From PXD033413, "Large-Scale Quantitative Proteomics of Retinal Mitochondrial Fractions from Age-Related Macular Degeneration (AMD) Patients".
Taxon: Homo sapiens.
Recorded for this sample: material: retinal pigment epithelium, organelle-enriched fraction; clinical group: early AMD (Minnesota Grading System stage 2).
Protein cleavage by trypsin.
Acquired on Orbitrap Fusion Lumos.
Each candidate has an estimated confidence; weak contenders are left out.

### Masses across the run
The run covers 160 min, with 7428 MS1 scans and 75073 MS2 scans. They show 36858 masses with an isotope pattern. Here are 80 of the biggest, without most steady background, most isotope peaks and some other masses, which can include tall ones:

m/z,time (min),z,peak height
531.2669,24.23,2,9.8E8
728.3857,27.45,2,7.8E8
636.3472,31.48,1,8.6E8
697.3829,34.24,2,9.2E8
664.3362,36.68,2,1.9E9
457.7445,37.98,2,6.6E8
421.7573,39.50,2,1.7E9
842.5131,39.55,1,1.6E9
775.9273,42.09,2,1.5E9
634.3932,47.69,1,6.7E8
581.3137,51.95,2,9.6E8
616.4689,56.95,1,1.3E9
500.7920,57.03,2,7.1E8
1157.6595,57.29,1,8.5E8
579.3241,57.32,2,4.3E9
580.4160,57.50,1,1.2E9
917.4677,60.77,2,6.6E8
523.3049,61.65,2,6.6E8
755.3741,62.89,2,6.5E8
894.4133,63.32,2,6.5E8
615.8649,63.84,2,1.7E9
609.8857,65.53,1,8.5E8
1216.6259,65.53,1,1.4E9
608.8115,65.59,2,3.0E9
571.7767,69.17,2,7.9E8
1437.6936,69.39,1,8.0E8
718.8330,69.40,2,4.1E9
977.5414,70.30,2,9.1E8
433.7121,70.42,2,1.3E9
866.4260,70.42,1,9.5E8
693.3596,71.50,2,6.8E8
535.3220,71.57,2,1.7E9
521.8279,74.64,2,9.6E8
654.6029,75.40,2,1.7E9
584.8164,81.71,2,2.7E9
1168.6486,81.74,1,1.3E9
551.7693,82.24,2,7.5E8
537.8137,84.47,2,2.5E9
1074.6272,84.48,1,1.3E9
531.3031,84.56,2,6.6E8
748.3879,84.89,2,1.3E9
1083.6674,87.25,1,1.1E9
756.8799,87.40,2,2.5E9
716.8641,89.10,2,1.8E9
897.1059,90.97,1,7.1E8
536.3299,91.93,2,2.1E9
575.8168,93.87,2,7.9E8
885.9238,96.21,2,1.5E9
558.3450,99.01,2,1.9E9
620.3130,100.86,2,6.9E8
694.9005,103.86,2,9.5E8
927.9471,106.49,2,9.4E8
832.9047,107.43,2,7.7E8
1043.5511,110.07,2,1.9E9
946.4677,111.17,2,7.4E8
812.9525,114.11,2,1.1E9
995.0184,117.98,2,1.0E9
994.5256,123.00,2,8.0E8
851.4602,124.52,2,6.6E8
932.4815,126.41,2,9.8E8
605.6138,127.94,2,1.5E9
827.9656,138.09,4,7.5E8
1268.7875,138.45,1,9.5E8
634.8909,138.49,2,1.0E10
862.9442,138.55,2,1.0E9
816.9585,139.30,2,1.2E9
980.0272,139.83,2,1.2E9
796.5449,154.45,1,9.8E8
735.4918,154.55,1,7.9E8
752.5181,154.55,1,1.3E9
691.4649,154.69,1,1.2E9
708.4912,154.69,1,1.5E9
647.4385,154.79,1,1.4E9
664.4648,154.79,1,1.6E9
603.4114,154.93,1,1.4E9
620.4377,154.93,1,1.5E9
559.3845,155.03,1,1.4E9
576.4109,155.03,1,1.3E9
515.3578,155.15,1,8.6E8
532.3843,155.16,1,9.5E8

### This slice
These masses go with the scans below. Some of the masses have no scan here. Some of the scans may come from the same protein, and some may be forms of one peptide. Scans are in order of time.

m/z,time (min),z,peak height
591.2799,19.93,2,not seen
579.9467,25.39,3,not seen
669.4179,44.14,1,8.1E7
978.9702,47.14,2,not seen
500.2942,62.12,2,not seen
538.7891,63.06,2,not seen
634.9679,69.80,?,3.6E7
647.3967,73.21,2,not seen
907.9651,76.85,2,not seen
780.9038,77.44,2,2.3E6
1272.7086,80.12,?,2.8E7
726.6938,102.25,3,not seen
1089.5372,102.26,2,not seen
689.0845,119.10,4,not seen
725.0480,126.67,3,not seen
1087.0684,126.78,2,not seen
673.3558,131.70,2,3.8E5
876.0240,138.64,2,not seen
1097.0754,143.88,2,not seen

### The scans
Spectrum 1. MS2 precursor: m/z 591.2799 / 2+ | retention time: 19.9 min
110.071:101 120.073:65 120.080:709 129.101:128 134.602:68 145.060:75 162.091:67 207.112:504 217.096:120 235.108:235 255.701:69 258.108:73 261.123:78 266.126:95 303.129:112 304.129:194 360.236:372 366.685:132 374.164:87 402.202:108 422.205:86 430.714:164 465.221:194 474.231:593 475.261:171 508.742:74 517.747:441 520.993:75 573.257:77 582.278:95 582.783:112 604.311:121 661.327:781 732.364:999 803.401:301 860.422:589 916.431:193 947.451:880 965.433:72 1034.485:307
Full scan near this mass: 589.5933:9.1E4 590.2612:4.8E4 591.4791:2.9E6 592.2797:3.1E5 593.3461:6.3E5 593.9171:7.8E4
Explained peaks: 360.24 [y3]; 475.26 [y4]; 604.31 [y5]; 661.33 [y6]; 732.36 [y7]; 366.69 [y7++]; 803.40 [y8]; 402.20 [y8++]; 860.42 [y9]; 430.71 [y9++]; 947.45 [y10]; 474.23 [y10++]; 1034.49 [y11]; 517.75 [y11++]; 235.11 [b2]; 422.21 [y9-NH3++]; 465.22 [y10-H2O++]; 508.74 [y11-H2O++]; 217.10 [b2-H2O]; 304.13 [b3-H2O]; 207.11 [a2]; 582.28 [parent-H2O++]; 145.06 [SG internal]; 258.11 [AGE internal]; 303.13 [SSGA internal]; 120.08 [immonium F]; 582.78 [parent-H2O++ 13C]
Putative IDs:
  FSSGAAGEDKGR | 0.99
From: Lecithin retinol acyltransferase (LRAT, O95237)

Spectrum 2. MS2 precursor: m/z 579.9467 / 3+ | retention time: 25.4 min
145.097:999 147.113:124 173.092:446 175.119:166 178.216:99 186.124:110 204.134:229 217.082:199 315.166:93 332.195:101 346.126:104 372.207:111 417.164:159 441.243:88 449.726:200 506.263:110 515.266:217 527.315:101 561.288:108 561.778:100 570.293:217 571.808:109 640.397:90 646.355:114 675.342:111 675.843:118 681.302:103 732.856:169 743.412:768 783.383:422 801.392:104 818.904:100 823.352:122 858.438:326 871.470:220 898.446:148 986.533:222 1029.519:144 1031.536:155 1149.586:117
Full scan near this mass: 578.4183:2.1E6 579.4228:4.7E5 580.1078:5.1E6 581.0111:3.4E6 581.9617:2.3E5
Explained peaks: 147.11 [y1]; 204.13 [y2]; 332.20 [y3]; 646.36 [y6]; 743.41 [y7]; 372.21 [y7++]; 858.44 [y8]; 986.53 [y9]; 1149.59 [y10]; 675.34 [y12++]; 732.86 [y13++]; 783.38 [y14++]; 818.90 [y15++]; 173.09 [b2]; 186.12 [y2-H2O]; 315.17 [y3-NH3]; 145.10 [a2]; 217.08 [TD internal]; 346.13 [TDE internal]; 417.16 [ATDE internal]; 675.84 [y12++ 13C]
Putative IDs:
  TATDEAYKDPSNLQGK | 0.99
From: Spectrin alpha chain, non-erythrocytic 1 (SPTAN1, Q13813)

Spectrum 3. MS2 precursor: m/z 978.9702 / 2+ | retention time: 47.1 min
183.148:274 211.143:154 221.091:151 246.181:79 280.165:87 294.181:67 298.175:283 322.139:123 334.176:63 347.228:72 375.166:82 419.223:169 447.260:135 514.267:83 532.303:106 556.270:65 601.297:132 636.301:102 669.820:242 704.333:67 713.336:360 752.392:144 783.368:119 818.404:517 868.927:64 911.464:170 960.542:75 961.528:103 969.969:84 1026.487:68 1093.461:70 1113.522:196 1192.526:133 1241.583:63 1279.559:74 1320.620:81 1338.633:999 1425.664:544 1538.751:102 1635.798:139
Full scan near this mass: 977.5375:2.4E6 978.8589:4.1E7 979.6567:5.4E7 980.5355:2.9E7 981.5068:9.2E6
Explained peaks: 246.18 [y2]; 347.23 [y3]; 636.30 [y5]; 783.37 [y6]; 911.46 [y7]; 1026.49 [y8]; 1113.52 [y9]; 1241.58 [y10]; 1338.63 [y11]; 669.82 [y11++]; 1425.66 [y12]; 713.34 [y12++]; 1538.75 [y13]; 1635.80 [y14]; 818.40 [y14++]; 868.93 [y15++]; 221.09 [b2]; 322.14 [b3]; 1320.62 [y11-H2O]; 704.33 [y12-H2O++]; 514.27 [b5-H2O]; 601.30 [b6-H2O]; 969.97 [parent-H2O++]; 183.15 [PI-CO internal]; 211.14 [PI internal]; 280.17 [PIS-H2O internal]; 298.18 [PIS internal]; 556.27 [PQSDK internal]
Putative IDs:
  YGTPISPQSDKFC(cam)ETVK | 0.99
From: Lecithin retinol acyltransferase (LRAT, O95237)

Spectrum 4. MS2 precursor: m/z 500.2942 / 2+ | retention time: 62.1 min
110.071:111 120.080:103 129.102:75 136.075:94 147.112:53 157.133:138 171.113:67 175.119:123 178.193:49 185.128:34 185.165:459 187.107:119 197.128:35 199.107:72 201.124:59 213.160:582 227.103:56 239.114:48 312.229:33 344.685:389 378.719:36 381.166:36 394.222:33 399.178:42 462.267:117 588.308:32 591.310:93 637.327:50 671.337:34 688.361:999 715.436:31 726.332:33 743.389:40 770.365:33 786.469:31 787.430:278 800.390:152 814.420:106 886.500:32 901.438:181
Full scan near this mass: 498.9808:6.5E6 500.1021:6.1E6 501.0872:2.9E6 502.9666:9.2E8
Explained peaks: 175.12 [y1]; 462.27 [y4]; 591.31 [y5]; 688.36 [y6]; 344.69 [y6++]; 787.43 [y7]; 394.22 [y7++]; 886.50 [y8]; 213.16 [b2]; 312.23 [b3]; 671.34 [y6-NH3]; 185.17 [a2]; 197.13 [VP internal]; 199.11 [PE-CO internal]; 201.12 [LS internal]; 227.10 [PE internal]
Putative IDs:
  LVVPELSSR | 0.99
From: Coiled-coil domain-containing protein 22 (CCDC22, O60826)

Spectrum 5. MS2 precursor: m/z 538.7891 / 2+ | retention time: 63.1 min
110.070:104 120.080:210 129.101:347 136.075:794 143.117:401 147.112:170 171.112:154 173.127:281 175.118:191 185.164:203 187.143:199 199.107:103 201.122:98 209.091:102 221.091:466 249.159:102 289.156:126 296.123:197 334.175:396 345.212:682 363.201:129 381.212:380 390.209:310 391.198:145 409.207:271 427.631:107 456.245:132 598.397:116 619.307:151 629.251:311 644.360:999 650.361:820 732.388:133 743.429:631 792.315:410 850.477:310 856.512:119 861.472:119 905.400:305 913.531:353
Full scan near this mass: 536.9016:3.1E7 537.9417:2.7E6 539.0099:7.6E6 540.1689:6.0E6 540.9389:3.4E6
Explained peaks: 175.12 [y1]; 390.21 [y3]; 650.36 [y5]; 850.48 [y7]; 209.09 [b2-H2O]; 296.12 [b3-H2O]; 409.21 [b4-H2O]; 199.11 [a2]; 120.08 [immonium F]
Putative IDs:
  EPSLIFTNR | 0.98
From: Very low-density lipoprotein receptor (VLDLR, P98155)
Further peaks fit a co-eluting peptide: YGLVGLEPTK [z=2] - 147.11 [y1]; 221.09 [b2]; 334.18 [b3]; 345.21 [y3]; 644.36 [y6]; 732.39 [b7]; 743.43 [y7]; 856.51 [y8]; 913.53 [y9]

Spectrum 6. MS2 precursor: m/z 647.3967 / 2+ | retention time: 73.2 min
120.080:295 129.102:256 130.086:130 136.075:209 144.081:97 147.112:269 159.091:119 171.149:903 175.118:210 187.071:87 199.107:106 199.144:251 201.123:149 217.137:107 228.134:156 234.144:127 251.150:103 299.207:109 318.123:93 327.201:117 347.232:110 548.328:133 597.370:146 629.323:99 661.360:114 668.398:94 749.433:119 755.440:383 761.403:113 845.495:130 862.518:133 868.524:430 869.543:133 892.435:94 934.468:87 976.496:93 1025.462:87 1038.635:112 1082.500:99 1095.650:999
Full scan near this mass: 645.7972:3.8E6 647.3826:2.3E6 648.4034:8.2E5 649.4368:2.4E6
Explained peaks: 147.11 [y1]; 234.14 [y2]; 597.37 [y5]; 755.44 [y7]; 868.52 [y8]; 1038.64 [y10]; 1095.65 [y11]; 548.33 [y11++]; 199.14 [b2]; 129.10 [y1-H2O]; 130.09 [y1-NH3]; 171.15 [a2]; 201.12 [LS internal]; 228.13 [GGL internal]; 251.15 [HL internal]; 327.20 [VGGL internal]
Putative IDs:
  VVGGLLSAHLLSK | 0.99
From: ER degradation-enhancing alpha-mannosidase-like protein 2 (EDEM2, Q9BV94)

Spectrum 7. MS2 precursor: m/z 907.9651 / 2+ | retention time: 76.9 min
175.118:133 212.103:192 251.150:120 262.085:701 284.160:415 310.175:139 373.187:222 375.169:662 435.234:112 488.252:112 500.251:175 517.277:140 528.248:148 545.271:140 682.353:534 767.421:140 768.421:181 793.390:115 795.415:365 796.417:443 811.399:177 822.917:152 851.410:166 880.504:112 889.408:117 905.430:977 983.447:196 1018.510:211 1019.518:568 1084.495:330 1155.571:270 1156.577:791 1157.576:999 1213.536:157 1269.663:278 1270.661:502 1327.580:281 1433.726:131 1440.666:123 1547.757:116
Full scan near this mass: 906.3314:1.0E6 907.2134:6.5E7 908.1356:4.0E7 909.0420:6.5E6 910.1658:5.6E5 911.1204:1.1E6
Explained peaks: nothing assigned
Putative IDs: not identified
Seems to contain ions of: TC(cam)LLNETGDEPFQYK [z=2] - 262.09 [b2]; 310.18 [y2]; 375.17 [b3]; 488.25 [b4]; 682.35 [y5]; 811.40 [y6]; 889.41 [b8]; 983.45 [y8]; 1084.50 [y9]; 1213.54 [y10]; 1327.58 [y11]; 1440.67 [y12]

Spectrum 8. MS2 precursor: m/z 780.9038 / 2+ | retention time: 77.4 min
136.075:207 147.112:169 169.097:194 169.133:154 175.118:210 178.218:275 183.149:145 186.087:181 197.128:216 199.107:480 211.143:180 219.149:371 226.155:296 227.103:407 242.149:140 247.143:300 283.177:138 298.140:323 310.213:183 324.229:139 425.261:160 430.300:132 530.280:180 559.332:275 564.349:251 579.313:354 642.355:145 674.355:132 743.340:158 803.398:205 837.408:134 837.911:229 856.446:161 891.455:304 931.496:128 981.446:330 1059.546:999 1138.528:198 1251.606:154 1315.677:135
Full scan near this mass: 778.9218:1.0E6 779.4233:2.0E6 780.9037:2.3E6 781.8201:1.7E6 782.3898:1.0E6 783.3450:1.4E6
Explained peaks: 147.11 [y1]; 579.31 [y5]; 891.46 [y8]; 1138.53 [y10]; 1251.61 [y11]; 197.13 [b2]; 310.21 [b3]; 169.13 [a2]
Putative IDs:
  VPLLSC(cam)PSQPFTSK | 0.90
From: ER degradation-enhancing alpha-mannosidase-like protein 2 (EDEM2, Q9BV94)

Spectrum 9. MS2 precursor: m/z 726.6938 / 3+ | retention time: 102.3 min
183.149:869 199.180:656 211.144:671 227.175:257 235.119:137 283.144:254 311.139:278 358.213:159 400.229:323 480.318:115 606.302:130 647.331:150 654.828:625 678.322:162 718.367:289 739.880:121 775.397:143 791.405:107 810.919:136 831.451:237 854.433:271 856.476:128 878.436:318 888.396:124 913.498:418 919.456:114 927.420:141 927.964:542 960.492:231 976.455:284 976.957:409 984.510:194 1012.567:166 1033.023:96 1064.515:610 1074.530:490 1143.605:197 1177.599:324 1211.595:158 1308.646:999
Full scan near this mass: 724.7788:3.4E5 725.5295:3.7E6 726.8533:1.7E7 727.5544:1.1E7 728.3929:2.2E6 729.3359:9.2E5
Explained peaks: 400.23 [y4]; 678.32 [y6]; 791.41 [y7]; 878.44 [y8]; 1064.52 [y9]; 1177.60 [y10]; 976.46 [y17++]; 227.18 [b2]; 199.18 [a2]; 976.96 [y17++ 13C]
Putative IDs:
  IIVDDDDSKIWSLYDAGPR | 0.90
From: Maspardin (SPG21, Q9NZD8)
Further peaks fit a co-eluting peptide: IPIFSAAGLPHNEIAAQIC(cam)R [z=3] - 211.14 [b2]; 647.33 [y5]; 718.37 [y6]; 831.45 [y7]; 960.49 [y8]; 1074.53 [y9]; 1211.60 [y10]; 1308.65 [y11]

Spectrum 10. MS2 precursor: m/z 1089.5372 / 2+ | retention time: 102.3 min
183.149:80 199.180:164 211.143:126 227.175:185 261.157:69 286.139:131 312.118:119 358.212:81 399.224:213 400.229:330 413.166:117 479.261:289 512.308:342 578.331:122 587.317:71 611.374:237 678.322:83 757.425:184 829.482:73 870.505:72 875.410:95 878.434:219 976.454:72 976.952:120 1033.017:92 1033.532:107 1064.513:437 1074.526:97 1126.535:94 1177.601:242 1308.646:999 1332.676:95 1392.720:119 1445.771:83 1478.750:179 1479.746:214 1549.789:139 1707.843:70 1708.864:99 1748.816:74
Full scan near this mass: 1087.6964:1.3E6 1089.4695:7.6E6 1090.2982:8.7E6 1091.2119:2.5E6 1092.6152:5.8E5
Same neutral mass as scan 9, in a different charge state and at about the same time. The peaks in common include that scan's b2, y4, y6, y8, y9, y10 and y17++.
Explained peaks: 400.23 [y4]; 678.32 [y6]; 878.43 [y8]; 1064.51 [y9]; 1177.60 [y10]; 1392.72 [y12]; 976.45 [y17++]; 227.18 [b2]; 199.18 [a2]; 976.95 [y17++ 13C]
Putative IDs:
  IIVDDDDSKIWSLYDAGPR | 0.90
From: Maspardin (SPG21, Q9NZD8)
Further peaks fit a co-eluting peptide: IPIFSAAGLPHNEIAAQIC(cam)R [z=2] - 211.14 [b2]; 757.43 [b8]; 870.51 [b9]; 1308.65 [y11]; 1478.75 [y13]; 1549.79 [y14]

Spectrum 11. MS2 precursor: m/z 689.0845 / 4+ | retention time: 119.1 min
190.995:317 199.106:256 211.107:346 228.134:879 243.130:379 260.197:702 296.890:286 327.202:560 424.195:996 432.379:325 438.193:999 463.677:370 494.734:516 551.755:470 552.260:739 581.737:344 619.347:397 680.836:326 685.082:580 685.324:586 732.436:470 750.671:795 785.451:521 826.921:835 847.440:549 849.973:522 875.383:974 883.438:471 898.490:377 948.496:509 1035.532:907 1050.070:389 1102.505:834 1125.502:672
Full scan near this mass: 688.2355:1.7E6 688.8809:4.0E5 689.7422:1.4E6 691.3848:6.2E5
Explained peaks: 260.20 [y2]; 619.35 [y5]; 732.44 [y6]; 948.50 [y8]; 1035.53 [y9]; 883.44 [y15++]; 875.38 [b7]; 438.19 [b7++]; 494.73 [b8++]; 1102.51 [b9]; 551.76 [b9++]; 1125.50 [b19++]; 750.67 [b19+++]; 228.13 [LN internal]
Putative IDs:
  (pyro)-QFDHLNHLNPDKFESTDLDMLIK | 0.90
From: Nucleobindin-2 (NUCB2, P80303)

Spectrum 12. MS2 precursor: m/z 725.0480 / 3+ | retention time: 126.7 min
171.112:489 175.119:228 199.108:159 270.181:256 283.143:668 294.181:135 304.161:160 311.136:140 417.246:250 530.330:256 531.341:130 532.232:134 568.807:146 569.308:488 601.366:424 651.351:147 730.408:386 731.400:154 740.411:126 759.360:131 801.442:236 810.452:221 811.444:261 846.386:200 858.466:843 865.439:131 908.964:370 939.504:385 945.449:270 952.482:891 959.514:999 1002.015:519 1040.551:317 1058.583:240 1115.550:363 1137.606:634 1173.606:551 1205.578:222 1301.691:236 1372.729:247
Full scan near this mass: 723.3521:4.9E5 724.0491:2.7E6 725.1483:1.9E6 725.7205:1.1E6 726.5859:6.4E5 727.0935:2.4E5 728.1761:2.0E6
Explained peaks: 175.12 [y1]; 304.16 [y2]; 417.25 [y3]; 530.33 [y4]; 601.37 [y5]; 730.41 [y6]; 801.44 [y7]; 858.47 [y8]; 959.51 [y9]; 1058.58 [y10]; 1173.61 [y11]; 1301.69 [y12]; 651.35 [y12++]; 1372.73 [y13]; 865.44 [y16++]; 908.96 [y17++]; 952.48 [y18++]; 1002.02 [y19++]; 171.11 [b2]; 270.18 [b3]; 1115.55 [b11]
Putative IDs:
  GLVSSDELAKDVTGAEALLER | 0.99
From: Spectrin alpha chain, non-erythrocytic 1 (SPTAN1, Q13813)

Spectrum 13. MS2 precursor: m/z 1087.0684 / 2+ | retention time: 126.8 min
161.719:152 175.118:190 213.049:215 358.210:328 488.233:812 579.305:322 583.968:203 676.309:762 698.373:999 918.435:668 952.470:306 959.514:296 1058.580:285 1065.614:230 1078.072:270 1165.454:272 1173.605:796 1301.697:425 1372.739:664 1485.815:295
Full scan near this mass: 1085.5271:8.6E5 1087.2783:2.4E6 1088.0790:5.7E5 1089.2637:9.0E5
The same neutral mass as scan 12, at another charge and at about the same time. The peaks in common include that scan's y1, y9, y10, y11, y12, y13 and y18++.
Explained peaks: 175.12 [y1]; 959.51 [y9]; 1058.58 [y10]; 1173.61 [y11]; 1301.70 [y12]; 1372.74 [y13]; 1485.82 [y14]; 952.47 [y18++]; 1078.07 [parent-H2O++]
Putative IDs:
  GLVSSDELAKDVTGAEALLER | 0.90
From: Spectrin alpha chain, non-erythrocytic 1 (SPTAN1, Q13813)

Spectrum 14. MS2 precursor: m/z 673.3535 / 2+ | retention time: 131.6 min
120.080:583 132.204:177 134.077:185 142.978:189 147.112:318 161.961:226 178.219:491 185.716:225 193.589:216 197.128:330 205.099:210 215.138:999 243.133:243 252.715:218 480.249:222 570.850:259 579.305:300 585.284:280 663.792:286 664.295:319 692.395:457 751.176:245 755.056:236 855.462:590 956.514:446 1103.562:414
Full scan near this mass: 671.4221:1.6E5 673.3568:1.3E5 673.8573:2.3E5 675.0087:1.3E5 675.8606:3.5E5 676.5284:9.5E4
Explained peaks: 147.11 [y1]; 480.25 [y4]; 579.31 [y5]; 692.40 [y6]; 855.46 [y7]; 956.51 [y8]; 1103.56 [y9]; 243.13 [b2]; 215.14 [a2]; 120.08 [immonium F]
Putative IDs:
  EIFTYLVEGFK | 0.99
From: Lysosomal-trafficking regulator (LYST, Q99698)

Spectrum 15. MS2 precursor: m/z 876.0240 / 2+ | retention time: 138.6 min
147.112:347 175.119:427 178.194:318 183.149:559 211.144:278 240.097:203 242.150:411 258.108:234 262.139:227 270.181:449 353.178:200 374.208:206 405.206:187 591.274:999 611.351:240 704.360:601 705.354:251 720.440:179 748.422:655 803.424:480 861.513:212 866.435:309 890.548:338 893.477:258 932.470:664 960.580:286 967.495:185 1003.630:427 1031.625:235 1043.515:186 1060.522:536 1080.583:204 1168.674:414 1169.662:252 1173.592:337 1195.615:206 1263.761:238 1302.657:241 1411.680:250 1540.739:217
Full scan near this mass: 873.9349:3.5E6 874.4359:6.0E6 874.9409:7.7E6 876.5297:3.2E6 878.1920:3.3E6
Explained peaks: 147.11 [y1]; 262.14 [y2]; 748.42 [y6]; 861.51 [y7]; 960.58 [y8]; 1031.63 [y9]; 1168.67 [y10]; 270.18 [b3]; 720.44 [b7]; 890.55 [b9]; 1003.63 [b10]; 1263.76 [b12]; 374.21 [LPY internal]
Putative IDs:
  GVLVTLHAVLPYLLDK | 0.99
From: Peroxisome biogenesis factor 10 (PEX10, O60683)

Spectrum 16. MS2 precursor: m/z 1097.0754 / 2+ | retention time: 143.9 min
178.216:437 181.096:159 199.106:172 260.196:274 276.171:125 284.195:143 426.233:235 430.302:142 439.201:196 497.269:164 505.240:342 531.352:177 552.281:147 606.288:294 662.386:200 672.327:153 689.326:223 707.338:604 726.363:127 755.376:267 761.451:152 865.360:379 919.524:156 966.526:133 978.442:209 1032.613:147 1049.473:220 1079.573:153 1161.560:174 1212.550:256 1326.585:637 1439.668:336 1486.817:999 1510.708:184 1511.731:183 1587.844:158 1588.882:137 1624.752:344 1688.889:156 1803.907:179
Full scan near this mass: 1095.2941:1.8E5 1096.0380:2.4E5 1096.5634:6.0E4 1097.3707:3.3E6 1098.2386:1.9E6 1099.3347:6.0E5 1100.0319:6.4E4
Explained peaks: 260.20 [y2]; 430.30 [y4]; 531.35 [y5]; 662.39 [y6]; 761.45 [y7]; 919.52 [y9]; 1032.61 [y10]; 1486.82 [y14]; 1587.84 [y15]; 1688.89 [y16]; 1803.91 [y17]; 966.53 [y18++]; 505.24 [b5]; 606.29 [b6]; 707.34 [b7]; 1161.56 [b11]; 689.33 [b7-H2O]; 672.33 [b13-H2O++]; 181.10 [TP-H2O internal]; 199.11 [TP internal]; 276.17 [FK internal]; 284.20 [AVL internal]
Putative IDs:
  GGFKDTTPDELLSAVMTAVLK | 0.99
From: 3-ketoacyl-CoA thiolase, peroxisomal (ACAA1, P09110)

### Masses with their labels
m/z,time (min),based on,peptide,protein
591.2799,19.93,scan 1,FSSGAAGEDKGR,LRAT
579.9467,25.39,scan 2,TATDEAYKDPSNLQGK,SPTAN1
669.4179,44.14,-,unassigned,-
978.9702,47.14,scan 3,YGTPISPQSDKFC(cam)ETVK,LRAT
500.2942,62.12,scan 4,LVVPELSSR,CCDC22
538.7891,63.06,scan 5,EPSLIFTNR,VLDLR
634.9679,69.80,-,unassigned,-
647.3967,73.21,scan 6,VVGGLLSAHLLSK,EDEM2
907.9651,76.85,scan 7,unassigned,-
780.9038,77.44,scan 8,VPLLSC(cam)PSQPFTSK,EDEM2
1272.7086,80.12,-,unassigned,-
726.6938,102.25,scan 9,IIVDDDDSKIWSLYDAGPR,SPG21
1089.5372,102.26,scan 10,IIVDDDDSKIWSLYDAGPR,SPG21
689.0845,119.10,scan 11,(pyro)-QFDHLNHLNPDKFESTDLDMLIK,NUCB2
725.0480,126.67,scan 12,GLVSSDELAKDVTGAEALLER,SPTAN1
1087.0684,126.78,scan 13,GLVSSDELAKDVTGAEALLER,SPTAN1
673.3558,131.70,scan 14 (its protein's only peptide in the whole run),EIFTYLVEGFK,LYST (rests on one peptide)
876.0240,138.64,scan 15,GVLVTLHAVLPYLLDK,PEX10
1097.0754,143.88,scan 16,GGFKDTTPDELLSAVMTAVLK,ACAA1

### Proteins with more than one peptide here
- Scans 1 and 3: 2 peptides of Lecithin retinol acyltransferase (LRAT, O95237). These scans cover residues 25-36 and 170-186 of its 230 residues.
- Scans 2, 12 and 13: 2 peptides of Spectrin alpha chain, non-erythrocytic 1 (SPTAN1, Q13813). These scans cover residues 595-610 and 1360-1380 of its 2472 residues.
- Scans 6 and 8: 2 peptides of ER degradation-enhancing alpha-mannosidase-like protein 2 (EDEM2, Q9BV94). These scans cover residues 122-134 and 553-566 of its 578 residues.